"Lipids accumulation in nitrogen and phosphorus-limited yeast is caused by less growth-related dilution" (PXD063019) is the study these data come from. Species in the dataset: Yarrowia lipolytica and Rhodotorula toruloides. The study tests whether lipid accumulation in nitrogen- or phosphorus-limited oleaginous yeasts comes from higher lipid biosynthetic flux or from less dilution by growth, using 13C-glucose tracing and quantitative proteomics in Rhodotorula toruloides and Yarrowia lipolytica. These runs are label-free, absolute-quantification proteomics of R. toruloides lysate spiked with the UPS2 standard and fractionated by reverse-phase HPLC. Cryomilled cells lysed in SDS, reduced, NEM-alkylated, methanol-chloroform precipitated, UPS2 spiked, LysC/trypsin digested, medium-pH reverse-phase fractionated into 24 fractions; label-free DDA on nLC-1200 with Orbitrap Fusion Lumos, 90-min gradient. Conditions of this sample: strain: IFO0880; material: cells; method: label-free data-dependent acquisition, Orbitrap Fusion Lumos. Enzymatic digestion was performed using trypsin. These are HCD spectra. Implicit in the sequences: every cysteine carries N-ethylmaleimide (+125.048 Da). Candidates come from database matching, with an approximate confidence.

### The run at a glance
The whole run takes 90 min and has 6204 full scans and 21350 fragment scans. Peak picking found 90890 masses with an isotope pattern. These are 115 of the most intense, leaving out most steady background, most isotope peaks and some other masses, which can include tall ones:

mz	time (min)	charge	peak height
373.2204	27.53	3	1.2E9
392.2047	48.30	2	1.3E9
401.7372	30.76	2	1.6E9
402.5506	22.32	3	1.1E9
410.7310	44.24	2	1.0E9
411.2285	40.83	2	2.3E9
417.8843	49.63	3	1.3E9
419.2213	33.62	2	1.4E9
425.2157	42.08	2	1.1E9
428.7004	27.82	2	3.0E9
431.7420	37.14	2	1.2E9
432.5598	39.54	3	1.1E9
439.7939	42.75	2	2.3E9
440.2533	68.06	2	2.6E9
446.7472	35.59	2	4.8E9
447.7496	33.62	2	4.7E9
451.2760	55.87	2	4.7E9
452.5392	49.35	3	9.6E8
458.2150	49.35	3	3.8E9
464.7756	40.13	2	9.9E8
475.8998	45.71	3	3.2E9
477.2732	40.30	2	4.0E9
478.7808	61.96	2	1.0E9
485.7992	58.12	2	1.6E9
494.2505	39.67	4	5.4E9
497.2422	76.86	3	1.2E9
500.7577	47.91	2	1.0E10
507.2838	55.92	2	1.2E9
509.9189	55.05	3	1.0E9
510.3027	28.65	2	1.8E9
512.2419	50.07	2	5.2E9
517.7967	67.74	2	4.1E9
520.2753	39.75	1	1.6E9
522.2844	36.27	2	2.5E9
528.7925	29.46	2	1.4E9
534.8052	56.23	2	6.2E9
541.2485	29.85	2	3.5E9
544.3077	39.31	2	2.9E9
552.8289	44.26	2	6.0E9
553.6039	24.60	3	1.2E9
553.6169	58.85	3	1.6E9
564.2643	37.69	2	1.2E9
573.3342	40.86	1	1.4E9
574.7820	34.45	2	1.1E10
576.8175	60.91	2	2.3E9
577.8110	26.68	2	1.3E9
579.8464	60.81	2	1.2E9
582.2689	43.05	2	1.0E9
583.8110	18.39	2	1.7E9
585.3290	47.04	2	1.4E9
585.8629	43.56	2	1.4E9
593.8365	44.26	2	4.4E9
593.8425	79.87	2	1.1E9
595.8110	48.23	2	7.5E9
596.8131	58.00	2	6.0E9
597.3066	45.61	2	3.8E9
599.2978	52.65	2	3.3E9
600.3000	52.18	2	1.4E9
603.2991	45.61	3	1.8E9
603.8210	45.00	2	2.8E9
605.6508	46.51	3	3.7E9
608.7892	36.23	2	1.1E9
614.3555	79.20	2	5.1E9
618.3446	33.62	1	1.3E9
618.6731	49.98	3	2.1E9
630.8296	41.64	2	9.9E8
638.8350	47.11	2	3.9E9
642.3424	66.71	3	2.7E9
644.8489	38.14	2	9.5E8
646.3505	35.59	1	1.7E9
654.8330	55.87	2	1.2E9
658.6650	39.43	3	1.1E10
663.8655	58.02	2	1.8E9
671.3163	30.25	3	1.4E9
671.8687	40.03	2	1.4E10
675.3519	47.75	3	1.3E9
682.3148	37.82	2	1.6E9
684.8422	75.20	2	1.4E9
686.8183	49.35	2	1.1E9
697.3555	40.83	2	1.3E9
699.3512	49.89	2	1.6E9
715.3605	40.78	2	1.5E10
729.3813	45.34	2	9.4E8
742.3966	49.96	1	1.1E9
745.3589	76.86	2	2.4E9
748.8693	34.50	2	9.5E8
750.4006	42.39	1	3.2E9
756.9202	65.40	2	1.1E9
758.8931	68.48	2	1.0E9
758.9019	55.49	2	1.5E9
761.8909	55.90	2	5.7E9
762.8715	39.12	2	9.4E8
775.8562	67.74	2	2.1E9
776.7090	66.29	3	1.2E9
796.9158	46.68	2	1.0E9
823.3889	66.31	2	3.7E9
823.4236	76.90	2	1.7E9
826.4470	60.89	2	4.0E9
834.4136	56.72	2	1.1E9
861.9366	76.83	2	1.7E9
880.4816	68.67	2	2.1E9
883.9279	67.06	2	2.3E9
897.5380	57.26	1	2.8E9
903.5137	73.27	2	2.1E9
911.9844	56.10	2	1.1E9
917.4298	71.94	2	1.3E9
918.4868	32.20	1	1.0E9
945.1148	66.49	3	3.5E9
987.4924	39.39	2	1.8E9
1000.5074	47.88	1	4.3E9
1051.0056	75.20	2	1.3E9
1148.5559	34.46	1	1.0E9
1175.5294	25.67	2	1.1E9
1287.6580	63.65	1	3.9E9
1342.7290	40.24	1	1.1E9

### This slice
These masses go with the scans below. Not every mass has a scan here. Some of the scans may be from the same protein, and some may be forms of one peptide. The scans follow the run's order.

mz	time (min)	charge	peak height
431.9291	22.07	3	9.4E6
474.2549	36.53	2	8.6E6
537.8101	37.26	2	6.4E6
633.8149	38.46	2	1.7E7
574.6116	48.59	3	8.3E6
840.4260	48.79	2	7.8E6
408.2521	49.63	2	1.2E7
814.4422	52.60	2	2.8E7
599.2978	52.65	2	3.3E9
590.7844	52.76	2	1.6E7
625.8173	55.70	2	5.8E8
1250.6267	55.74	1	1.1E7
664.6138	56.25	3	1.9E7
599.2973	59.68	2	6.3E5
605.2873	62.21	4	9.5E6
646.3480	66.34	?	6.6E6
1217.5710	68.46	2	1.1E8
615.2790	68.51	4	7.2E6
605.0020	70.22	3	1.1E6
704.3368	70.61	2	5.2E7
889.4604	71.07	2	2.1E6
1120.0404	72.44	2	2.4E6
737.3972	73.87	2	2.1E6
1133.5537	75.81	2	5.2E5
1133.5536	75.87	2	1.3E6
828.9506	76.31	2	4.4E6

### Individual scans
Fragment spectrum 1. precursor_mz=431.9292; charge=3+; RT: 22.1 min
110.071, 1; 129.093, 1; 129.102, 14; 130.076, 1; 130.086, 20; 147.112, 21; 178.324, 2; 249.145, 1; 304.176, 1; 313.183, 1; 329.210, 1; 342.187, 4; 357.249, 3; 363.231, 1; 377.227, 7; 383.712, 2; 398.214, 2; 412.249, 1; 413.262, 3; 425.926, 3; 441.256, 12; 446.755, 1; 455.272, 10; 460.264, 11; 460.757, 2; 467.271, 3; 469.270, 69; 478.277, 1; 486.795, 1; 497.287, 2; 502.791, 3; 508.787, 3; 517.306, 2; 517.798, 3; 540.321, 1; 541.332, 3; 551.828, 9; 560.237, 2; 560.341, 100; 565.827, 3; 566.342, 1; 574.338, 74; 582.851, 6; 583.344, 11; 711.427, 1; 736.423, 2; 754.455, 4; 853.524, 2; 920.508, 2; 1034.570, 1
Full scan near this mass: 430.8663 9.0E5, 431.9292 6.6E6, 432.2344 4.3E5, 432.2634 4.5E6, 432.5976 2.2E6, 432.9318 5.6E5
Peptide: RAGGVVGRPSPLK
Est. probability: 0.99
Not ruled out: none close
Protein: BY PROTMAP: gi|472583394|gb|EMS21037.1| DASH complex, subunit Spc34 [Rhodosporidium toruloides NP11] gi|647401729|emb|CDR48084.1| RHTO0S16e00936g1_1 [Rhodosporidium toruloides] (FGENESH: predicted gene_2.289, A0A0K3C6G2)
Annotation: [(147.112, "y1+"), (357.249, "y3+"), (541.332, "y5+"), (754.455, "y7+"), (853.524, "y8+"), (342.187, "b4+"), (441.256, "b5+"), (540.321, "b6+"), (377.227, "b8++"), (469.270, "b10++"), (1034.570, "b11+"), (517.798, "b11++"), (574.338, "b12++"), (129.102, "y1-H2O+"), (130.086, "y1-NH3+"), (560.341, "y12-H2O++"), (736.423, "b8-NH3+"), (920.508, "b10-NH3+"), (460.264, "b10-H2O++"), (460.757, "b10-NH3++"), (508.787, "b11-H2O++"), (565.827, "b12-NH3++"), (413.262, "a5+"), (425.926, "precursor-H2O+++"), (398.214, "int(GRPS)")]

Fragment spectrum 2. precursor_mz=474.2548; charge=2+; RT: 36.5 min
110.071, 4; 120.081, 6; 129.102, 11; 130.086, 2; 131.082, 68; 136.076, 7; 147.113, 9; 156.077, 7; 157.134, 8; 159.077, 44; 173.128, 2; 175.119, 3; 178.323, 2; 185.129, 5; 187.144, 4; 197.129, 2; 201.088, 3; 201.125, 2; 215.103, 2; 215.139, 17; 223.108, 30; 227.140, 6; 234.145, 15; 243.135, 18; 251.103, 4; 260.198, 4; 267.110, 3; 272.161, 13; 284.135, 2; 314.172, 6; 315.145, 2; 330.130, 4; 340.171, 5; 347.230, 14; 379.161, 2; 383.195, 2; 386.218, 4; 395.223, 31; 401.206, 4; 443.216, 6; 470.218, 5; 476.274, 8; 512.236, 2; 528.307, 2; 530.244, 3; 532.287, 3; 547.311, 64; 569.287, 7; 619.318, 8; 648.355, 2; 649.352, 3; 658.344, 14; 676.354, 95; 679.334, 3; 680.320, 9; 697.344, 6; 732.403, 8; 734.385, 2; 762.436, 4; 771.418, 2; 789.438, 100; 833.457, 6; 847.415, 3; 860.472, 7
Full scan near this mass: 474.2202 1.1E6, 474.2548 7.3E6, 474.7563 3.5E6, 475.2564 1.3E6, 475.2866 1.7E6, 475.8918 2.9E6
Peptide: SALEAELSK
Est. probability: 0.99
Not ruled out: none close
Protein: non-chaperonin molecular chaperone ATPase (FGENESH: predicted gene_9.267, A0A0K3CKS4)
Annotation: [(147.113, "y1+"), (234.145, "y2+"), (347.230, "y3+"), (476.274, "y4+"), (547.311, "y5+"), (676.354, "y6+"), (789.438, "y7+"), (395.223, "y7++"), (860.472, "y8+"), (159.077, "b2+"), (272.161, "b3+"), (401.206, "b4+"), (129.102, "y1-H2O+"), (130.086, "y1-NH3+"), (658.344, "y6-H2O+"), (386.218, "y7-H2O++"), (383.195, "b4-H2O+"), (131.082, "a2+"), (157.134, "int(AL-CO)"), (173.128, "int(LS-CO)"), (185.129, "int(AL)"), (201.088, "int(EA)"), (201.125, "int(LS)"), (215.139, "int(LE-CO)"), (243.135, "int(LE)"), (314.172, "int(ALE)"), (330.130, "int(EAE)"), (443.216, "int(LEAE)")]

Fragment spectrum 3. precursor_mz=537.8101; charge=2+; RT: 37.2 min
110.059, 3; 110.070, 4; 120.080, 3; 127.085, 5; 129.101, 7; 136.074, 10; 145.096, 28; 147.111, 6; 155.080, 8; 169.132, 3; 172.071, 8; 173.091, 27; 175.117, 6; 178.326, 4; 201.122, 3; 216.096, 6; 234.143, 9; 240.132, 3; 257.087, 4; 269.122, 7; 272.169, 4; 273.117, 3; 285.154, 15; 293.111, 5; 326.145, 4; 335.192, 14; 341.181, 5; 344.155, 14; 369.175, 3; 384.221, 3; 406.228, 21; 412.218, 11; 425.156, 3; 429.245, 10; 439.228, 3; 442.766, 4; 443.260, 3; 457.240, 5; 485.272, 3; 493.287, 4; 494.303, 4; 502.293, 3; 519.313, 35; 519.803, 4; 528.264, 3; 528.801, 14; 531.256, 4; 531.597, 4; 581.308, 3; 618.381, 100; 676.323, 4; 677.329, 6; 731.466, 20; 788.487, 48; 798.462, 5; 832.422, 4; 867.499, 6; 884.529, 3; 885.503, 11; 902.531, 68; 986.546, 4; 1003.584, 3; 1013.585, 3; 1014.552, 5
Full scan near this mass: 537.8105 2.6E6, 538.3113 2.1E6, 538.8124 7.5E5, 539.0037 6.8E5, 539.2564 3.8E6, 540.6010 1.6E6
Peptide: ATNGIVLATSK
Est. probability: 0.99
Not ruled out: none close
Protein: Proteasome subunit alpha type (Rt10032_c05g2280, A0A511KD17)
Annotation: [(147.111, "y1+"), (234.143, "y2+"), (335.192, "y3+"), (406.228, "y4+"), (519.313, "y5+"), (618.381, "y6+"), (731.466, "y7+"), (788.487, "y8+"), (902.531, "y9+"), (1003.584, "y10+"), (502.293, "y10++"), (173.091, "b2+"), (344.155, "b4+"), (457.240, "b5+"), (129.101, "y1-H2O+"), (884.529, "y9-H2O+"), (885.503, "y9-NH3+"), (442.766, "y9-H2O++"), (443.260, "y9-NH3++"), (986.546, "y10-NH3+"), (493.287, "y10-H2O++"), (155.080, "b2-H2O+"), (269.122, "b3-H2O+"), (326.145, "b4-H2O+"), (439.228, "b5-H2O+"), (145.096, "a2+"), (429.245, "a5+"), (528.801, "precursor-H2O++"), (172.071, "int(NG)"), (216.096, "int(TN)"), (273.117, "int(TNG)"), (285.154, "int(NGI)"), (384.221, "int(NGIV)")]

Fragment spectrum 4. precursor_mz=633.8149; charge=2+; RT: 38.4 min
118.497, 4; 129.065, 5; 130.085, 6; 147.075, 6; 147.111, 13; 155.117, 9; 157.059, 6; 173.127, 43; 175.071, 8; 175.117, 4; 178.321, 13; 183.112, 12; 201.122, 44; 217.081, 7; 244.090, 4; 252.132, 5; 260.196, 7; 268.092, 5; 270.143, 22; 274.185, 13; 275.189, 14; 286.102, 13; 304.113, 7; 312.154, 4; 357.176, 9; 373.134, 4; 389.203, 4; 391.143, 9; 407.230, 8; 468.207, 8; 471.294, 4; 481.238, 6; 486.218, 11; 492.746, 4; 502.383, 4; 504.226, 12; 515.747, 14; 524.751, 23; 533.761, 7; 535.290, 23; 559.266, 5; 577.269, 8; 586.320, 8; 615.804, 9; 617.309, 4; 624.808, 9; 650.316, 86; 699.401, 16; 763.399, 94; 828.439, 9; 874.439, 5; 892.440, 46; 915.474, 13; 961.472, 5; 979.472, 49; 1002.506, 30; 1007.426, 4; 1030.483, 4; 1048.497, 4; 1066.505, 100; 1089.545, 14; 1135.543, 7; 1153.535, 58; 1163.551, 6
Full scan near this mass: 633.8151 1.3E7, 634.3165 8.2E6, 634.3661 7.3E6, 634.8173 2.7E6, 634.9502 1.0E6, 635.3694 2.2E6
Peptide: LSSSEIDQM[Oxidation]IK
Est. probability: 0.99
Not ruled out: none close
Protein: non-chaperonin molecular chaperone ATPase (FGENESH: predicted gene_9.267, A0A0K3CKS4)
Annotation: [(147.111, "y1+"), (260.196, "y2+"), (407.230, "y3+"), (535.290, "y4+"), (650.316, "y5+"), (763.399, "y6+"), (892.440, "y7+"), (979.472, "y8+"), (1066.505, "y9+"), (533.761, "y9++"), (1153.535, "y10+"), (577.269, "y10++"), (201.122, "b2+"), (504.226, "b5+"), (617.309, "b6+"), (1007.426, "b9+"), (130.085, "y1-NH3+"), (586.320, "y5-CH4SO+"), (699.401, "y6-CH4SO+"), (828.439, "y7-CH4SO+"), (874.439, "y7-H2O+"), (915.474, "y8-CH4SO+"), (961.472, "y8-H2O+"), (481.238, "y8-H2O++"), (1002.506, "y9-CH4SO+"), (1048.497, "y9-H2O+"), (524.751, "y9-H2O++"), (183.112, "b2-H2O+"), (270.143, "b3-H2O+"), (357.176, "b4-H2O+"), (486.218, "b5-H2O+"), (173.127, "a2+"), (624.808, "precursor-H2O++"), (147.075, "int(SS-CO)"), (157.059, "int(SS-H2O)"), (175.071, "int(SS)"), (217.081, "int(SE)"), (244.090, "int(DQ)"), (286.102, "int(SSE-H2O)"), (304.113, "int(SSE)"), (391.143, "int(SSSE)")]

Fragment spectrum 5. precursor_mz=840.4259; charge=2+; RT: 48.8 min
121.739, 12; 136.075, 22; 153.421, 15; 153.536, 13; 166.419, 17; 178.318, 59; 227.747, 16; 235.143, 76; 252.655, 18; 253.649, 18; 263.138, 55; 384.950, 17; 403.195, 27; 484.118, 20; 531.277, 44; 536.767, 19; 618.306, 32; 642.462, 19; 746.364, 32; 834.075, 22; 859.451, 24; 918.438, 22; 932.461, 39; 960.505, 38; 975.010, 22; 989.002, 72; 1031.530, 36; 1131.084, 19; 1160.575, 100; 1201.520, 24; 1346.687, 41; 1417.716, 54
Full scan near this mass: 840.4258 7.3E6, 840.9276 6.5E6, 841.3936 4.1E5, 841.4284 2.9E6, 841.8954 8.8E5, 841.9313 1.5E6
Peptide: YVASVEATLQSPEASK
Est. probability: 0.99
Not ruled out: none close
Protein: non-chaperonin molecular chaperone ATPase (FGENESH: predicted gene_9.267, A0A0K3CKS4)
Annotation: [(531.277, "y5+"), (618.306, "y6+"), (746.364, "y7+"), (859.451, "y8+"), (960.505, "y9+"), (1031.530, "y10+"), (1160.575, "y11+"), (1346.687, "y13+"), (1417.716, "y14+"), (263.138, "b2+"), (403.195, "b4-H2O+"), (235.143, "a2+"), (136.075, "imm(Y)")]

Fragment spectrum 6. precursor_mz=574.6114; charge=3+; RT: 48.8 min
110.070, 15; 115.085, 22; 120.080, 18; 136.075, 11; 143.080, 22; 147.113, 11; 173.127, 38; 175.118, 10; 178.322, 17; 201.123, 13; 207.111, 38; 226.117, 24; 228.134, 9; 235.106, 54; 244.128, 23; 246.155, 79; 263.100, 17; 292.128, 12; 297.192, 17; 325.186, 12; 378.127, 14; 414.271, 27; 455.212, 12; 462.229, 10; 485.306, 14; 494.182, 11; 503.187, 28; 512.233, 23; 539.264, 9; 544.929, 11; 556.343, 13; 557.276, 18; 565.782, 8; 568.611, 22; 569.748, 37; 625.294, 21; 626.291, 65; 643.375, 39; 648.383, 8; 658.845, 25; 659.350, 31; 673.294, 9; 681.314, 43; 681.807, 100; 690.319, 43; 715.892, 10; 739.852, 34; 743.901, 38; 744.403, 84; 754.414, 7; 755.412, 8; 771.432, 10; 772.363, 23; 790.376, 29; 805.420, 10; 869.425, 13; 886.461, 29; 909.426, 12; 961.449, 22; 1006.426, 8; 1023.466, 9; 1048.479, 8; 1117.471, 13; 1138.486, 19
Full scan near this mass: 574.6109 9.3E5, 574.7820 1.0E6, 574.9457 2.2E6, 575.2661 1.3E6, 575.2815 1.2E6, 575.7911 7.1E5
Peptide: no confident match

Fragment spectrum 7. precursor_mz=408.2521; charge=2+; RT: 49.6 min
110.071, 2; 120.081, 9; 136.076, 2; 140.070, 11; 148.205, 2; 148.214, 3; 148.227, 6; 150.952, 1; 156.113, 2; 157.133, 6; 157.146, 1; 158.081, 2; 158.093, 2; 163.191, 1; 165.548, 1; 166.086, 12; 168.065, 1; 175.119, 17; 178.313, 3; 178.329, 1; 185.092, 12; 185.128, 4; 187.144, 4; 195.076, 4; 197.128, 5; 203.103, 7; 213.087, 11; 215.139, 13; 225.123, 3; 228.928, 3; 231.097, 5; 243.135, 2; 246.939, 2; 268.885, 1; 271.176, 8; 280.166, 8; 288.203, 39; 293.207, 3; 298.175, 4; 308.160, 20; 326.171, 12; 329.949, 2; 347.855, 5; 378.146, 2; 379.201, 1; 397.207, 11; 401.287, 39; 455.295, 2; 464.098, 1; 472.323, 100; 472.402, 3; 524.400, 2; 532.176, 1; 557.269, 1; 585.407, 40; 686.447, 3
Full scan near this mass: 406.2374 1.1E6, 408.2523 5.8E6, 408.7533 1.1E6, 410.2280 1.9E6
Peptide: ETIAILR
Est. probability: 0.99
Not ruled out: none close
Protein: BY PROTMAP: gi|472583394|gb|EMS21037.1| DASH complex, subunit Spc34 [Rhodosporidium toruloides NP11] gi|647401729|emb|CDR48084.1| RHTO0S16e00936g1_1 [Rhodosporidium toruloides] (FGENESH: predicted gene_2.289, A0A0K3C6G2)
Annotation: [(175.119, "y1+"), (288.203, "y2+"), (401.287, "y3+"), (472.323, "y4+"), (585.407, "y5+"), (293.207, "y5++"), (231.097, "b2+"), (158.093, "y1-NH3+"), (271.176, "y2-NH3+"), (455.295, "y4-NH3+"), (213.087, "b2-H2O+"), (326.171, "b3-H2O+"), (397.207, "b4-H2O+"), (203.103, "a2+"), (157.133, "int(IA-CO)"), (185.128, "int(IA)"), (187.144, "int(TI-CO)"), (197.128, "int(TI-H2O)"), (215.139, "int(TI)")]

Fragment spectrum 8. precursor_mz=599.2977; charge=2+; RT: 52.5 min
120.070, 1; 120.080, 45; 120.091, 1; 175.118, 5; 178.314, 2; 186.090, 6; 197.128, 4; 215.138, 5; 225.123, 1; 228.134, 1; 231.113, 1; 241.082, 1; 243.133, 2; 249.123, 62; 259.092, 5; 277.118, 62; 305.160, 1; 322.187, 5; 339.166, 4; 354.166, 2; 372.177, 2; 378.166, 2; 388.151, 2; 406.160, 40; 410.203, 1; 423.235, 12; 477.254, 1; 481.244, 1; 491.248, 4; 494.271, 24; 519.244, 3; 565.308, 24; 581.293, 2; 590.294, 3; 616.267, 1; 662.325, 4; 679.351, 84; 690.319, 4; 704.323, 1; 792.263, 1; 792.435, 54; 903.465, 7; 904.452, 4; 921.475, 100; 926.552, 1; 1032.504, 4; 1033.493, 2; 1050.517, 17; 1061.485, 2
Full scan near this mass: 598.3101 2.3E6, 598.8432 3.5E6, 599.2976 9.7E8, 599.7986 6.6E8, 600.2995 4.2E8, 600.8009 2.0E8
Peptide: FEEINAATFR
Est. probability: 0.99
Not ruled out: none close
Protein: non-chaperonin molecular chaperone ATPase (FGENESH: predicted gene_9.267, A0A0K3CKS4)
Annotation: [(175.118, "y1+"), (322.187, "y2+"), (423.235, "y3+"), (494.271, "y4+"), (565.308, "y5+"), (679.351, "y6+"), (792.435, "y7+"), (921.475, "y8+"), (1050.517, "y9+"), (277.118, "b2+"), (406.160, "b3+"), (519.244, "b4+"), (704.323, "b6+"), (305.160, "y2-NH3+"), (662.325, "y6-NH3+"), (903.465, "y8-H2O+"), (904.452, "y8-NH3+"), (1032.504, "y9-H2O+"), (1033.493, "y9-NH3+"), (388.151, "b3-H2O+"), (249.123, "a2+"), (378.166, "a3+"), (491.248, "a4+"), (590.294, "precursor-H2O++"), (215.138, "int(EI-CO)"), (225.123, "int(EI-H2O)"), (228.134, "int(IN)"), (241.082, "int(EE-H2O)"), (243.133, "int(EI)"), (259.092, "int(EE)"), (354.166, "int(EEI-H2O)"), (372.177, "int(EEI)"), (120.080, "imm(F)")]

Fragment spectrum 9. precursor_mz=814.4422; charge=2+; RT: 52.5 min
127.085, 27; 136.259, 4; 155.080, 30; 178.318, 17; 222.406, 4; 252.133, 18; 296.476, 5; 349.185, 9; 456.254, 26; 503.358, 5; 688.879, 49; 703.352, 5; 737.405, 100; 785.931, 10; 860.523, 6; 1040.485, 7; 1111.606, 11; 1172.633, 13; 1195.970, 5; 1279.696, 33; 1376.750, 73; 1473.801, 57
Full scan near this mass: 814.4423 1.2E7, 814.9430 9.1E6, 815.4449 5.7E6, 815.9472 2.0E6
Peptide: GPPPPAGGIETVVPPSR
Est. probability: 0.45
Not ruled out: GPPPPAGGLETVVPPSR (0.45)
These differ only by I and L, which have the same mass.
Protein: protein-serine/threonine phosphatase (FGENESH: predicted gene_6.441, A0A0K3CFC5)
Annotation, assuming the first: [(456.254, "y4+"), (1111.606, "y11+"), (1279.696, "y13+"), (1376.750, "y14+"), (688.879, "y14++"), (1473.801, "y15+"), (737.405, "y15++"), (785.931, "y16++"), (155.080, "b2+"), (252.133, "b3+"), (349.185, "b4+"), (1172.633, "b13+"), (127.085, "a2+")]

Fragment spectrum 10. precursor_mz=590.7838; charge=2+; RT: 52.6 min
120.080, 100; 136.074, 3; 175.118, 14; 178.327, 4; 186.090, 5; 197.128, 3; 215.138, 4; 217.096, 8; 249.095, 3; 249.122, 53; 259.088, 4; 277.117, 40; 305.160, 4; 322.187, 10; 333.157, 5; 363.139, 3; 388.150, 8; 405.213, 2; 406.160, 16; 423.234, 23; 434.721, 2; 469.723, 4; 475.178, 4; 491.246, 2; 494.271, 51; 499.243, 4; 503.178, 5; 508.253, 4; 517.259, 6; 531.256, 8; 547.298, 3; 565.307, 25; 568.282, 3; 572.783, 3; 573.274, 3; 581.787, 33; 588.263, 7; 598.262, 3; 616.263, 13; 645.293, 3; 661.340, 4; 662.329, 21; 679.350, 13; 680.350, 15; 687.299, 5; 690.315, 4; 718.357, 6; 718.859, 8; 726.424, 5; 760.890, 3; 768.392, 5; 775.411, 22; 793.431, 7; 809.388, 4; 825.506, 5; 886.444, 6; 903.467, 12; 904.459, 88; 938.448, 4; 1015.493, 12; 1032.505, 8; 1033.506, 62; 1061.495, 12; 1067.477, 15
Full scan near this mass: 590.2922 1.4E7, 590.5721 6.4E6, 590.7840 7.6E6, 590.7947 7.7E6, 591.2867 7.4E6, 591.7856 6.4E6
Against scan 8, the neutral mass is about 17.03 Da lighter. The peaks in common include that scan's b2+, b3+, y1+, y2+, y3+, y4+ and y5+. Shifted by that mass: that scan's b6+ to 687.299, y6+ to 662.329, y7+ to 775.411, y8+ to 904.459, y9+ to 1033.506.
Peptide: FEEIN[Ammonia-loss]AATFR
Est. probability: 0.65
Not ruled out: none close
Protein: non-chaperonin molecular chaperone ATPase (FGENESH: predicted gene_9.267, A0A0K3CKS4), if the peptide is right
Annotation: [(175.118, "y1+"), (322.187, "y2+"), (423.234, "y3+"), (494.271, "y4+"), (565.307, "y5+"), (662.329, "y6+"), (775.411, "y7+"), (904.459, "y8+"), (1033.506, "y9+"), (517.259, "y9++"), (277.117, "b2+"), (406.160, "b3+"), (616.263, "b5+"), (687.299, "b6+"), (305.160, "y2-NH3+"), (547.298, "y5-H2O+"), (645.293, "y6-NH3+"), (886.444, "y8-H2O+"), (1015.493, "y9-H2O+"), (508.253, "y9-H2O++"), (388.150, "b3-H2O+"), (249.122, "a2+"), (588.263, "a5+"), (581.787, "precursor-H2O++"), (120.080, "imm(F)")]

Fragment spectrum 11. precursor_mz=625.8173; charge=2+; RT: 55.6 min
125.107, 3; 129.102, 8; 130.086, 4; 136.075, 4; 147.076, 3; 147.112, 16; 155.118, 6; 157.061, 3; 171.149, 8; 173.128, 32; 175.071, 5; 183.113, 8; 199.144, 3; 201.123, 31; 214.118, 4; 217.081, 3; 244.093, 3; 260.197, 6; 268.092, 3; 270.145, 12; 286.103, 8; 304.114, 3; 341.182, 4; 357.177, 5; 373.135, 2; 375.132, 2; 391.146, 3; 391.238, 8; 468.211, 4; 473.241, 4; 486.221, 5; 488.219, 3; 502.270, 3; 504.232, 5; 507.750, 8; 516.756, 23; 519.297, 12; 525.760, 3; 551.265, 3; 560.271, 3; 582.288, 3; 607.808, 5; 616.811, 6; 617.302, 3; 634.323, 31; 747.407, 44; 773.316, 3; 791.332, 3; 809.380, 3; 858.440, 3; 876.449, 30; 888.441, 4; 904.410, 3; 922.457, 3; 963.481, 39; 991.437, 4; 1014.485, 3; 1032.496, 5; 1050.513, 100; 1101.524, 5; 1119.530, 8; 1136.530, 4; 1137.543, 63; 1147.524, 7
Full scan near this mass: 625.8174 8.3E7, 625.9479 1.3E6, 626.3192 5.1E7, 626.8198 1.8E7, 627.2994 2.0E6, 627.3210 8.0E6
Compared with scan 4, this peptide measures about 16.00 Da lighter. Shared peaks include scan 4's b2+, b5+, y1+ and y2+. Moved by the same mass: scan 4's b9+ to 991.437, y3+ to 391.238, y4+ to 519.297, y5+ to 634.323, y6+ to 747.407.
Peptide: LSSSEIDQMIK
Est. probability: 0.99
Not ruled out: none close
Protein: non-chaperonin molecular chaperone ATPase (FGENESH: predicted gene_9.267, A0A0K3CKS4)
Annotation: [(147.112, "y1+"), (260.197, "y2+"), (391.238, "y3+"), (519.297, "y4+"), (634.323, "y5+"), (747.407, "y6+"), (876.449, "y7+"), (963.481, "y8+"), (1050.513, "y9+"), (525.760, "y9++"), (1137.543, "y10+"), (201.123, "b2+"), (504.232, "b5+"), (991.437, "b9+"), (129.102, "y1-H2O+"), (130.086, "y1-NH3+"), (502.270, "y4-NH3+"), (858.440, "y7-H2O+"), (473.241, "y8-H2O++"), (1032.496, "y9-H2O+"), (516.756, "y9-H2O++"), (1119.530, "y10-H2O+"), (560.271, "y10-H2O++"), (183.113, "b2-H2O+"), (270.145, "b3-H2O+"), (357.177, "b4-H2O+"), (486.221, "b5-H2O+"), (173.128, "a2+"), (616.811, "precursor-H2O++"), (147.076, "int(SS-CO)"), (157.061, "int(SS-H2O)"), (175.071, "int(SS)"), (217.081, "int(SE)"), (244.093, "int(DQ)"), (286.103, "int(SSE-H2O)"), (304.114, "int(SSE)"), (375.132, "int(DQM)"), (391.146, "int(SSSE)"), (488.219, "int(IDQM)")]

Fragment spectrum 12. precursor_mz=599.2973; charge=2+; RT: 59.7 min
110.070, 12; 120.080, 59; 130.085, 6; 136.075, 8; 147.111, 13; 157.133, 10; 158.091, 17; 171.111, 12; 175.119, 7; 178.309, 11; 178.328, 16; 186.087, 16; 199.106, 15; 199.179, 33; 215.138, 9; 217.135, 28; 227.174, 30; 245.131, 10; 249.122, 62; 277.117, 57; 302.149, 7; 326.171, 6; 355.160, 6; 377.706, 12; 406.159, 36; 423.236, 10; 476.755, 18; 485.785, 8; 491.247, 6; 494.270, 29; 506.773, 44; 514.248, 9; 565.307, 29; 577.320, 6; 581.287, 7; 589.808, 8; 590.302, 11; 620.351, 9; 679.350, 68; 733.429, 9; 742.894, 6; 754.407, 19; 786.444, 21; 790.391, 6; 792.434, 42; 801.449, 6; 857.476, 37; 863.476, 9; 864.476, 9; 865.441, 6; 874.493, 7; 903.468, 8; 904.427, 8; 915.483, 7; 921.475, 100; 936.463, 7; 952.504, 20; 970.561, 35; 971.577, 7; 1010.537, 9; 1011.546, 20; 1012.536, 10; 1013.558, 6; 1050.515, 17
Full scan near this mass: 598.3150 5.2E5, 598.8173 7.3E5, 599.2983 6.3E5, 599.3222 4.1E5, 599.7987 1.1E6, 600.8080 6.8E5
Same precursor as scan 8, but 7 min later. Shared peaks include that scan's y1+, y3+, y4+, y5+, y6+, y7+, y8+ and y9+.
Peptide: FEEINAATFR
Est. probability: 0.99
Not ruled out: none close
Protein: non-chaperonin molecular chaperone ATPase (FGENESH: predicted gene_9.267, A0A0K3CKS4)
Annotation: [(175.119, "y1+"), (423.236, "y3+"), (494.270, "y4+"), (565.307, "y5+"), (679.350, "y6+"), (792.434, "y7+"), (921.475, "y8+"), (1050.515, "y9+"), (277.117, "b2+"), (406.159, "b3+"), (158.091, "y1-NH3+"), (903.468, "y8-H2O+"), (249.122, "a2+"), (186.087, "int(NA)"), (120.080, "imm(F)")]

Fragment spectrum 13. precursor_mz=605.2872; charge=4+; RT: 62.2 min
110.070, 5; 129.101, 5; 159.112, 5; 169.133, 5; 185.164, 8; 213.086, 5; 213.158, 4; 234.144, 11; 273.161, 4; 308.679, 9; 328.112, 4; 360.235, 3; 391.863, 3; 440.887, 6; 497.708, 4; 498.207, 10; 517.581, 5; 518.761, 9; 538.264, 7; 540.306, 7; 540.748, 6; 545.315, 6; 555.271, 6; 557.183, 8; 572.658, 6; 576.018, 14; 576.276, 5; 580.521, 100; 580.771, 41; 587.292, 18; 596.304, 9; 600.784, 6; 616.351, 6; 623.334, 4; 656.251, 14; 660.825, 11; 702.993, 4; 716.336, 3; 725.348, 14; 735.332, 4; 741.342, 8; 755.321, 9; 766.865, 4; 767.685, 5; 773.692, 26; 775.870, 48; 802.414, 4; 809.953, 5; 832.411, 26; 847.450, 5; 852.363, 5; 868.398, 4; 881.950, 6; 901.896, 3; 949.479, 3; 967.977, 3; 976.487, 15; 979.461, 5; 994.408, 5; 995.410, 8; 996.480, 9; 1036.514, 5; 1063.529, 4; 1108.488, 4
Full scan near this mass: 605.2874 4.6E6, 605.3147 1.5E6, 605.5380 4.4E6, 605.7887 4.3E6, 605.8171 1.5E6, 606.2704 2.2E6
Peptide: VPDDGGDVLTEFHSFGEAGQGRK
Est. probability: 0.99
Not ruled out: none close
Protein: Beta-lactamase/transpeptidase-like protein (AAT19DRAFT_13295, A0A2T0AE53)
Annotation: [(360.235, "y3+"), (545.315, "y5+"), (273.161, "y5++"), (616.351, "y6+"), (308.679, "y6++"), (802.414, "y8+"), (949.479, "y9+"), (1036.514, "y10+"), (518.761, "y10++"), (587.292, "y11++"), (391.863, "y11+++"), (660.825, "y12++"), (440.887, "y12+++"), (725.348, "y13++"), (775.870, "y14++"), (517.581, "y14+++"), (832.411, "y15++"), (881.950, "y16++"), (967.977, "y18++"), (996.480, "y19++"), (702.993, "y20+++"), (741.342, "y21+++"), (773.692, "y22+++"), (580.521, "y22++++"), (656.251, "b7+"), (755.321, "b8+"), (868.398, "b9+"), (735.332, "b14++"), (901.896, "b17++"), (129.101, "y1-H2O+"), (716.336, "y13-H2O++"), (766.865, "y14-H2O++"), (169.133, "a2+"), (600.784, "precursor-H2O++++"), (185.164, "int(VL-CO)"), (213.086, "int(PD)"), (213.158, "int(VL)"), (328.112, "int(PDD)"), (557.183, "int(PDDGGD)"), (110.070, "imm(H)"), (580.771, "y22++++ iso1")]

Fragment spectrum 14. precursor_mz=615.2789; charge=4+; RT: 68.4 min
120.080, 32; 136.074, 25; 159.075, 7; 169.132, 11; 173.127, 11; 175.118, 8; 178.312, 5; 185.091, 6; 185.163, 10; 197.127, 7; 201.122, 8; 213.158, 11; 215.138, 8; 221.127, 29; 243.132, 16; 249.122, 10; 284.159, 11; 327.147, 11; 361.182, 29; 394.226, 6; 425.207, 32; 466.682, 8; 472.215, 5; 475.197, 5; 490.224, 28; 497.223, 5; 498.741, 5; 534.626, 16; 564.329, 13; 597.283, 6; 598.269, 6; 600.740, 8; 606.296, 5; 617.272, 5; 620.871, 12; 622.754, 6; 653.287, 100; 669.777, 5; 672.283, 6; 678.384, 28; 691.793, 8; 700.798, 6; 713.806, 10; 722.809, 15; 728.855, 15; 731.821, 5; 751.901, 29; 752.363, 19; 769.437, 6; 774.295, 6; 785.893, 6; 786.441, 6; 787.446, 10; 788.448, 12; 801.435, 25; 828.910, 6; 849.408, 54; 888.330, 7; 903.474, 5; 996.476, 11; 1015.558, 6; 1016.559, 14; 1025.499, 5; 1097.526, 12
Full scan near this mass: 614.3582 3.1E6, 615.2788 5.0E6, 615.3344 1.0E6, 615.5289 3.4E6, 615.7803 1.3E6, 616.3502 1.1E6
Peptide: TFTTVEDNQTTVTFPVYEGER and an aluminium ion in place of three protons (+23.958 Da), position not fixed by the fragments
Est. probability: 0.40
Not ruled out: none close
Protein: non-chaperonin molecular chaperone ATPase (FGENESH: predicted gene_9.267, A0A0K3CKS4), if the peptide is right
Annotation: [(175.118, "y1+"), (361.182, "y3+"), (490.224, "y4+"), (653.287, "y5+"), (327.147, "y5++"), (849.408, "y7+"), (425.207, "y7++"), (996.476, "y8+"), (498.741, "y8++"), (1097.526, "y9+"), (249.122, "b2+"), (472.215, "y4-H2O+"), (221.127, "a2+"), (169.132, "int(PV-CO)"), (173.127, "int(TV-CO)"), (197.127, "int(PV)"), (201.122, "int(TV)"), (120.080, "imm(F)"), (136.074, "imm(Y)")]

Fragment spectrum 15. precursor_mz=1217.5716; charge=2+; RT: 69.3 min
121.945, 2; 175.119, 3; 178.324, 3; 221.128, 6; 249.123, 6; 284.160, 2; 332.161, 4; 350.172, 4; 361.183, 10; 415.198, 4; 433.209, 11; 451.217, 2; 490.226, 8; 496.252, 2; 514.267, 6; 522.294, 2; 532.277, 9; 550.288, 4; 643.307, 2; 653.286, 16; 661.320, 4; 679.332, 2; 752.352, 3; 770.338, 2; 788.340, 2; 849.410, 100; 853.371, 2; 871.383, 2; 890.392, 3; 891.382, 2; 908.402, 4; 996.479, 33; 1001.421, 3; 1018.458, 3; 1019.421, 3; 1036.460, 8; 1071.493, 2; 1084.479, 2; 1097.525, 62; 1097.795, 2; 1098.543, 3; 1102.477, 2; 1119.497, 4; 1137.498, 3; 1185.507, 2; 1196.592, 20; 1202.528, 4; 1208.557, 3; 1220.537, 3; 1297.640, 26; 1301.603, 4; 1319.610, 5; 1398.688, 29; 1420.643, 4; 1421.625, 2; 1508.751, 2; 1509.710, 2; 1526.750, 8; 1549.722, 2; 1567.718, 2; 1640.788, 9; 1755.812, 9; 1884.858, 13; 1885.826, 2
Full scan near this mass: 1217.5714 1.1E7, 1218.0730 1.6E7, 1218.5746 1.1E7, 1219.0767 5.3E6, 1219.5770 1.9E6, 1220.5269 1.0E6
Peptide: TFTTVEDNQTTVTFPVYEGER
Est. probability: 0.99
Not ruled out: none close
Protein: non-chaperonin molecular chaperone ATPase (FGENESH: predicted gene_9.267, A0A0K3CKS4)
Annotation: [(175.119, "y1+"), (361.183, "y3+"), (490.226, "y4+"), (653.286, "y5+"), (752.352, "y6+"), (849.410, "y7+"), (996.479, "y8+"), (1097.525, "y9+"), (1196.592, "y10+"), (1297.640, "y11+"), (1398.688, "y12+"), (1526.750, "y13+"), (1640.788, "y14+"), (1755.812, "y15+"), (1884.858, "y16+"), (249.123, "b2+"), (350.172, "b3+"), (451.217, "b4+"), (550.288, "b5+"), (679.332, "b6+"), (908.402, "b8+"), (1036.460, "b9+"), (1137.498, "b10+"), (1508.751, "y13-H2O+"), (1509.710, "y13-NH3+"), (332.161, "b3-H2O+"), (433.209, "b4-H2O+"), (532.277, "b5-H2O+"), (661.320, "b6-H2O+"), (890.392, "b8-H2O+"), (891.382, "b8-NH3+"), (1018.458, "b9-H2O+"), (1019.421, "b9-NH3+"), (1119.497, "b10-H2O+"), (1220.537, "b11-H2O+"), (1319.610, "b12-H2O+"), (1420.643, "b13-H2O+"), (1421.625, "b13-NH3+"), (1567.718, "b14-H2O+"), (221.128, "a2+"), (522.294, "a5+"), (1208.557, "precursor-H2O++")]

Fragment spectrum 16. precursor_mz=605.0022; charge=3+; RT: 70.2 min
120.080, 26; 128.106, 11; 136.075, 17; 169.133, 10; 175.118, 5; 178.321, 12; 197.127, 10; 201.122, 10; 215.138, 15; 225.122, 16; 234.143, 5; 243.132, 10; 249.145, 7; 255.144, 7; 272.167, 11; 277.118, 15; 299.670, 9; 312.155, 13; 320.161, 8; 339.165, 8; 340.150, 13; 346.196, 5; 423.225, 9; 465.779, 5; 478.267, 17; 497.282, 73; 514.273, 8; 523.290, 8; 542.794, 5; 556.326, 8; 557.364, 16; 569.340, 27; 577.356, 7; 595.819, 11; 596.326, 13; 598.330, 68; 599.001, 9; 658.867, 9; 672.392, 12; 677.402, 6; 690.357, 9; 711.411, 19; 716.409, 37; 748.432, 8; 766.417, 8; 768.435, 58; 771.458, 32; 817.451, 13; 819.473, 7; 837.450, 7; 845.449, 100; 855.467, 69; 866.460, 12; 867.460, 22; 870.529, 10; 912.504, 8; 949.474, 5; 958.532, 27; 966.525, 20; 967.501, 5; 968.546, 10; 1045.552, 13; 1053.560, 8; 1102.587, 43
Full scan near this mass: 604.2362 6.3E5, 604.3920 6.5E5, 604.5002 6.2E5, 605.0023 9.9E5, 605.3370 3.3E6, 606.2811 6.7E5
Peptide: RLLGEFELSGITPQPR
Est. probability: 0.99
Not ruled out: none close
Protein: non-chaperonin molecular chaperone ATPase (FGENESH: predicted gene_9.267, A0A0K3CKS4)
Annotation: [(175.118, "y1+"), (272.167, "y2+"), (497.282, "y4+"), (249.145, "y4++"), (598.330, "y5+"), (299.670, "y5++"), (711.411, "y6+"), (768.435, "y7+"), (855.467, "y8+"), (968.546, "y9+"), (569.340, "b5+"), (716.409, "b6+"), (845.449, "b7+"), (423.225, "b7++"), (958.532, "b8+"), (523.290, "b9++"), (1102.587, "b10+"), (658.867, "b12++"), (255.144, "y2-NH3+"), (837.450, "y8-H2O+"), (542.794, "b10-H2O++"), (817.451, "a7+"), (599.001, "precursor-H2O+++"), (197.127, "int(IT-H2O)"), (201.122, "int(LS)"), (215.138, "int(IT)"), (225.122, "int(EL-H2O)"), (243.132, "int(EL)"), (277.118, "int(EF)"), (120.080, "imm(F)")]

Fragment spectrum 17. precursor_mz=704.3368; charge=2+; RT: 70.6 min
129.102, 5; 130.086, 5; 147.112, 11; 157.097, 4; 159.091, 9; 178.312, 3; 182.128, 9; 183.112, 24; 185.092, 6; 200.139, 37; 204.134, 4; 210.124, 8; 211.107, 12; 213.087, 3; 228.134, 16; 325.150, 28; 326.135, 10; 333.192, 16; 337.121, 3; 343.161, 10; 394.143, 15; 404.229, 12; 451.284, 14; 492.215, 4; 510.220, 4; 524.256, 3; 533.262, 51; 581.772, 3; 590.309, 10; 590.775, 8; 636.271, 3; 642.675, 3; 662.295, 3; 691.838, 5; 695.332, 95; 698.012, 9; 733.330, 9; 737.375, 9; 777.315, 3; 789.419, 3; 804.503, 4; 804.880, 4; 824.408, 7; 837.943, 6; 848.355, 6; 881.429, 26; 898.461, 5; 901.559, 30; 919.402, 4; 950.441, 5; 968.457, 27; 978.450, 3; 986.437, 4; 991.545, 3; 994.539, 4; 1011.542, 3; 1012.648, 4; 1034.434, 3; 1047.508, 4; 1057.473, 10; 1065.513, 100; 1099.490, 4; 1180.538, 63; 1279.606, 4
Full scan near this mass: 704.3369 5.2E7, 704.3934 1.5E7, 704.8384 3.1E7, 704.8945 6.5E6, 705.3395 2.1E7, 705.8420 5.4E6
Peptide: QVDPSGSFWAWK
Est. probability: 0.99
Not ruled out: none close
Protein: Proteasome subunit alpha type (Rt10032_c05g2280, A0A511KD17)
Annotation: [(147.112, "y1+"), (333.192, "y2+"), (404.229, "y3+"), (590.309, "y4+"), (737.375, "y5+"), (824.408, "y6+"), (881.429, "y7+"), (968.457, "y8+"), (1065.513, "y9+"), (533.262, "y9++"), (1180.538, "y10+"), (590.775, "y10++"), (1279.606, "y11+"), (228.134, "b2+"), (343.161, "b3+"), (129.102, "y1-H2O+"), (130.086, "y1-NH3+"), (950.441, "y8-H2O+"), (1047.508, "y9-H2O+"), (524.256, "y9-H2O++"), (581.772, "y10-H2O++"), (210.124, "b2-H2O+"), (211.107, "b2-NH3+"), (325.150, "b3-H2O+"), (326.135, "b3-NH3+"), (510.220, "b5-NH3+"), (986.437, "b9-H2O+"), (1057.473, "b10-H2O+"), (200.139, "a2+"), (695.332, "precursor-H2O++"), (157.097, "int(PS-CO)"), (185.092, "int(PS)"), (213.087, "int(DP)"), (662.295, "int(PSGSFW)"), (159.091, "imm(W)")]

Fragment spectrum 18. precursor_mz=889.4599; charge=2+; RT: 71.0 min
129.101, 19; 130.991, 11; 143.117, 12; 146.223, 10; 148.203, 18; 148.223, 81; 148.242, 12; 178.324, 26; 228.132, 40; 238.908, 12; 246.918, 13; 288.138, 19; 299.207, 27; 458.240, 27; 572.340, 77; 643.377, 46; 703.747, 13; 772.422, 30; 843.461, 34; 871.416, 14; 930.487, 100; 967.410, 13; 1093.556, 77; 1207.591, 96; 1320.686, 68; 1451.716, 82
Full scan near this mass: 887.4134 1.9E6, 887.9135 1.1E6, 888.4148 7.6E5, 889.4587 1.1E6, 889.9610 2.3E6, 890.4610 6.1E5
Peptide: GIGVMLNYSAEAPLGSAK
Est. probability: 0.99
Not ruled out: none close
Protein: Proline dehydrogenase (Rt10032_c11g4606, A0A511KJP5)
Annotation: [(572.340, "y6+"), (643.377, "y7+"), (772.422, "y8+"), (843.461, "y9+"), (930.487, "y10+"), (1093.556, "y11+"), (1207.591, "y12+"), (1320.686, "y13+"), (1451.716, "y14+"), (228.132, "b3+"), (458.240, "b5+"), (129.101, "y1-H2O+"), (143.117, "a2+"), (288.138, "int(GVM)")]

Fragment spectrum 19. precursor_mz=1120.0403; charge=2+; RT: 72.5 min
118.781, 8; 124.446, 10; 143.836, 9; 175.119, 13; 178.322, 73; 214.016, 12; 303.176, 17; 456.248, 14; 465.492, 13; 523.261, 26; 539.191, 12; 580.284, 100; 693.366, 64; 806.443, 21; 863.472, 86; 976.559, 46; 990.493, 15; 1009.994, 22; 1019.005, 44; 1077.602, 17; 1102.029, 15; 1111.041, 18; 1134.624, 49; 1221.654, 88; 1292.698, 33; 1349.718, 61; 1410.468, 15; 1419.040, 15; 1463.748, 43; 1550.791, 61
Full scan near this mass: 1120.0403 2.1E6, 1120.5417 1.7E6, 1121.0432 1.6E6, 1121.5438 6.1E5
Peptide: AMGGSN[Deamidated]GLSNGASGTLGLLGGYQR
Est. probability: 0.90
Not ruled out: none close
Protein: BY PROTMAP: gi|647395595|emb|CDR37142.1| RHTO0S02e11188g1_1 [Rhodosporidium toruloides] (FGENESH: predicted gene_1.99, A0A0K3C5X3)
Annotation: [(175.119, "y1+"), (303.176, "y2+"), (523.261, "y4+"), (580.284, "y5+"), (693.366, "y6+"), (806.443, "y7+"), (863.472, "y8+"), (976.559, "y9+"), (1077.602, "y10+"), (1134.624, "y11+"), (1221.654, "y12+"), (1292.698, "y13+"), (1349.718, "y14+"), (1463.748, "y15+"), (1550.791, "y16+"), (990.493, "y21++"), (1019.005, "y22++"), (1009.994, "y22-H2O++"), (1111.041, "precursor-H2O++")]

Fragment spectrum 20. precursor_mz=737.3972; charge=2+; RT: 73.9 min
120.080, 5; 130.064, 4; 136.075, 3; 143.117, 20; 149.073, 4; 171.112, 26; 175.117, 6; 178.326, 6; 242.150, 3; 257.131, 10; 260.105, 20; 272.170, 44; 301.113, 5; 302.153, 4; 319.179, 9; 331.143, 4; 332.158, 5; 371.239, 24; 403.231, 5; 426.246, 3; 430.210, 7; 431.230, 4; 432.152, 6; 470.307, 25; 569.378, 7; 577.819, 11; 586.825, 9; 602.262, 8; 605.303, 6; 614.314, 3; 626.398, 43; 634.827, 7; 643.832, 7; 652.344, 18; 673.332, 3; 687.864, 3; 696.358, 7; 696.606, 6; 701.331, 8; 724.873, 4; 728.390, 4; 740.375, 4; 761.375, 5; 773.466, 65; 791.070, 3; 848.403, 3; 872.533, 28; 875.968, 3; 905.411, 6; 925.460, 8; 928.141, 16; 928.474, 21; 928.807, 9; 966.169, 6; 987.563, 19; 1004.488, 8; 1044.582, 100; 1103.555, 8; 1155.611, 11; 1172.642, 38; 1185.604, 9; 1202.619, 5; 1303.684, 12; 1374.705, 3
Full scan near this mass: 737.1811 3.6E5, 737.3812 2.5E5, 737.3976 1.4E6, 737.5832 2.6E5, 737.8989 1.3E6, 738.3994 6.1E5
Peptide: VAMQGDVFGVVVPR
Est. probability: 0.99
Not ruled out: none close
Protein: non-chaperonin molecular chaperone ATPase (FGENESH: predicted gene_9.267, A0A0K3CKS4)
Annotation: [(175.117, "y1+"), (272.170, "y2+"), (371.239, "y3+"), (470.307, "y4+"), (569.378, "y5+"), (626.398, "y6+"), (773.466, "y7+"), (872.533, "y8+"), (987.563, "y9+"), (1044.582, "y10+"), (1172.642, "y11+"), (586.825, "y11++"), (1303.684, "y12+"), (652.344, "y12++"), (1374.705, "y13+"), (687.864, "y13++"), (171.112, "b2+"), (302.153, "b3+"), (430.210, "b4+"), (602.262, "b6+"), (701.331, "b7+"), (848.403, "b8+"), (905.411, "b9+"), (1004.488, "b10+"), (1103.555, "b11+"), (1202.619, "b12+"), (1155.611, "y11-NH3+"), (577.819, "y11-H2O++"), (643.832, "y12-NH3++"), (1185.604, "b12-NH3+"), (143.117, "a2+"), (673.332, "a7+"), (728.390, "precursor-H2O++"), (260.105, "int(MQ)"), (301.113, "int(QGD)"), (331.143, "int(AMQ)"), (403.231, "int(VFGV)"), (432.152, "int(MQGD)"), (120.080, "imm(F)")]

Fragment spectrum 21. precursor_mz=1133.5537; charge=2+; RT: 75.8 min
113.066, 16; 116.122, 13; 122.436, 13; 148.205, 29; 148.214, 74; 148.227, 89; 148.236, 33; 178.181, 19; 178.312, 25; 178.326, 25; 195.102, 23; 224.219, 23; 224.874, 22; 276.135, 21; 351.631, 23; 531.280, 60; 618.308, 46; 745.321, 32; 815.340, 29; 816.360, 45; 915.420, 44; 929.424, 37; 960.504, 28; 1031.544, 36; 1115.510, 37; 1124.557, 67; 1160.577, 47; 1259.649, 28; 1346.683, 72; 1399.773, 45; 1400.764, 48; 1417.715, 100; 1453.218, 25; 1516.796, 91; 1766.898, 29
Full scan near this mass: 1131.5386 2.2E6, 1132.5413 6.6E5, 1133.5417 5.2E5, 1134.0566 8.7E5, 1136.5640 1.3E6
Relative to scan 5, the neutral mass is about 586.26 Da heavier. Recurring here: scan 5's y5+, y6+, y9+, y10+, y11+, y13+ and y14+.
Peptide: QELESYVASVEATLQSPEASK
Est. probability: 0.99
Not ruled out: none close
Protein: non-chaperonin molecular chaperone ATPase (FGENESH: predicted gene_9.267, A0A0K3CKS4)
Annotation: [(531.280, "y5+"), (618.308, "y6+"), (960.504, "y9+"), (1031.544, "y10+"), (1160.577, "y11+"), (1259.649, "y12+"), (1346.683, "y13+"), (1417.715, "y14+"), (1516.796, "y15+"), (1766.898, "y17+"), (1124.557, "precursor-H2O++")]

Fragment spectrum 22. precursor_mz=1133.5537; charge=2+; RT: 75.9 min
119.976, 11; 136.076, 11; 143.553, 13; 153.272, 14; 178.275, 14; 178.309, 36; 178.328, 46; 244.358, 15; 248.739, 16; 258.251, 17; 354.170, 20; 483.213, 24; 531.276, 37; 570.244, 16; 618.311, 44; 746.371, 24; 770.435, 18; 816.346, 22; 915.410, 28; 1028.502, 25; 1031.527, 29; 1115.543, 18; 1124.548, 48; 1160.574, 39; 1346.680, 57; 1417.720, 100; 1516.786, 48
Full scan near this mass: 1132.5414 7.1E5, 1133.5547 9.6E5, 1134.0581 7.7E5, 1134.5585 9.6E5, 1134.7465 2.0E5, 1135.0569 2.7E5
Same precursor as scan 21 and at about the same time. Recurring here: scan 21's y5+, y6+, y10+, y11+, y13+, y14+ and y15+.
Peptide: QELESYVASVEATLQSPEASK
Est. probability: 0.90
Not ruled out: none close
Protein: non-chaperonin molecular chaperone ATPase (FGENESH: predicted gene_9.267, A0A0K3CKS4)
Annotation: [(531.276, "y5+"), (618.311, "y6+"), (746.371, "y7+"), (1031.527, "y10+"), (1160.574, "y11+"), (1346.680, "y13+"), (1417.720, "y14+"), (1516.786, "y15+"), (354.170, "b3-NH3+"), (483.213, "b4-NH3+"), (570.244, "b5-NH3+"), (1124.548, "precursor-H2O++"), (136.076, "imm(Y)")]

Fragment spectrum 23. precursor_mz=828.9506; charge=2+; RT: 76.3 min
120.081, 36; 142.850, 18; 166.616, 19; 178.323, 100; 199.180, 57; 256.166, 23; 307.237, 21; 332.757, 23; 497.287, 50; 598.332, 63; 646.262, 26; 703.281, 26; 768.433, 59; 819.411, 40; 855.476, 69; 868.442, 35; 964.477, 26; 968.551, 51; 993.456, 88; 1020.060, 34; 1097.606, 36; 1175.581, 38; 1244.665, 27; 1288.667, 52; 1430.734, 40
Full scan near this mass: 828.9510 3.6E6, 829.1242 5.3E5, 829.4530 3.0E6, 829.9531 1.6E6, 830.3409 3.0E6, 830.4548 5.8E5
Relative to scan 16, the neutral mass is about 156.10 Da lighter. Shared peaks include scan 16's y4+, y5+, y7+, y8+ and y9+.
Peptide: LLGEFELSGITPQPR
Est. probability: 0.99
Not ruled out: none close
Protein: non-chaperonin molecular chaperone ATPase (FGENESH: predicted gene_9.267, A0A0K3CKS4)
Annotation: [(497.287, "y4+"), (598.332, "y5+"), (768.433, "y7+"), (855.476, "y8+"), (968.551, "y9+"), (1097.606, "y10+"), (1244.665, "y11+"), (1430.734, "y13+"), (199.180, "a2+"), (120.081, "imm(F)")]

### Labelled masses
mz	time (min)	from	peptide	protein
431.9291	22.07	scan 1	RAGGVVGRPSPLK	BY PROTMAP: gi|472583394|gb|EMS21037.1| DASH complex, subunit Spc34 [Rhodosporidium toruloides NP11] gi|647401729|emb|CDR48084.1| RHTO0S16e00936g1_1 [Rhodosporidium toruloides] (A0A0K3C6G2)
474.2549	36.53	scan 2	SALEAELSK	non-chaperonin molecular chaperone ATPase (A0A0K3CKS4)
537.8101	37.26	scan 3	ATNGIVLATSK	Proteasome subunit alpha type (A0A511KD17)
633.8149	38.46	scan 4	LSSSEIDQM[Oxidation]IK	non-chaperonin molecular chaperone ATPase (A0A0K3CKS4)
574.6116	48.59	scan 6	unassigned	-
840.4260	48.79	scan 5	YVASVEATLQSPEASK	non-chaperonin molecular chaperone ATPase (A0A0K3CKS4)
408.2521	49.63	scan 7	ETIAILR	BY PROTMAP: gi|472583394|gb|EMS21037.1| DASH complex, subunit Spc34 [Rhodosporidium toruloides NP11] gi|647401729|emb|CDR48084.1| RHTO0S16e00936g1_1 [Rhodosporidium toruloides] (A0A0K3C6G2)
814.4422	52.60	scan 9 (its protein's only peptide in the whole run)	GPPPPAGGIETVVPPSR (I or L uncertain)	protein-serine/threonine phosphatase (A0A0K3CFC5) (rests on one peptide)
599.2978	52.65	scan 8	FEEINAATFR	non-chaperonin molecular chaperone ATPase (A0A0K3CKS4)
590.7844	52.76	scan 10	FEEIN[Ammonia-loss]AATFR (uncertain)	non-chaperonin molecular chaperone ATPase (A0A0K3CKS4), if the peptide is right
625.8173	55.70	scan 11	LSSSEIDQMIK	non-chaperonin molecular chaperone ATPase (A0A0K3CKS4)
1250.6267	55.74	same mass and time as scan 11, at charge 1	LSSSEIDQMIK	non-chaperonin molecular chaperone ATPase (A0A0K3CKS4)
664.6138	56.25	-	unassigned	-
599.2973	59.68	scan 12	FEEINAATFR	non-chaperonin molecular chaperone ATPase (A0A0K3CKS4)
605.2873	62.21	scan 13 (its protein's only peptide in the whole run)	VPDDGGDVLTEFHSFGEAGQGRK	Beta-lactamase/transpeptidase-like protein (A0A2T0AE53) (rests on one peptide)
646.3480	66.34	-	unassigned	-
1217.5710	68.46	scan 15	TFTTVEDNQTTVTFPVYEGER	non-chaperonin molecular chaperone ATPase (A0A0K3CKS4)
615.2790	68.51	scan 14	TFTTVEDNQTTVTFPVYEGER with an aluminium ion in place of three protons (+23.958 Da) (unlocalised) (only a guess)	non-chaperonin molecular chaperone ATPase (A0A0K3CKS4), if the peptide is right
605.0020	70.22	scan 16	RLLGEFELSGITPQPR	non-chaperonin molecular chaperone ATPase (A0A0K3CKS4)
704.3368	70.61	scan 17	QVDPSGSFWAWK	Proteasome subunit alpha type (A0A511KD17)
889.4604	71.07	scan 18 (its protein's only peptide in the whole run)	GIGVMLNYSAEAPLGSAK	Proline dehydrogenase (A0A511KJP5) (rests on one peptide)
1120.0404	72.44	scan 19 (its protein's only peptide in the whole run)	AMGGSN[Deamidated]GLSNGASGTLGLLGGYQR	BY PROTMAP: gi|647395595|emb|CDR37142.1| RHTO0S02e11188g1_1 [Rhodosporidium toruloides] (A0A0K3C5X3) (rests on one peptide)
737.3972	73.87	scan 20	VAMQGDVFGVVVPR	non-chaperonin molecular chaperone ATPase (A0A0K3CKS4)
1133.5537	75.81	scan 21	QELESYVASVEATLQSPEASK	non-chaperonin molecular chaperone ATPase (A0A0K3CKS4)
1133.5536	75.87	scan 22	QELESYVASVEATLQSPEASK	non-chaperonin molecular chaperone ATPase (A0A0K3CKS4)
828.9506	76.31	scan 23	LLGEFELSGITPQPR	non-chaperonin molecular chaperone ATPase (A0A0K3CKS4)

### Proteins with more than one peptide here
- Scans 1 and 7: 2 peptides of BY PROTMAP: gi|472583394|gb|EMS21037.1| DASH complex, subunit Spc34 [Rhodosporidium toruloides NP11] gi|647401729|emb|CDR48084.1| RHTO0S16e00936g1_1 [Rhodosporidium toruloides] (FGENESH: predicted gene_2.289, A0A0K3C6G2). These scans cover residues 96-108 and 444-450 of its 607 residues.
- Scans 2, 4, 5, 8, 11, 12, 15, 16, 20, 21, 22 and 23: 9 peptides of non-chaperonin molecular chaperone ATPase (FGENESH: predicted gene_9.267, A0A0K3CKS4). These scans cover residues 322-331, 423-436, 447-467, 474-489, 530-540, 560-580 and 587-595 of its 629 residues. Scans 10 and 14 may belong here too.
- Scans 3 and 17: 2 peptides of Proteasome subunit alpha type (Rt10032_c05g2280, A0A511KD17). These scans cover residues 44-54 and 153-164 of its 256 residues.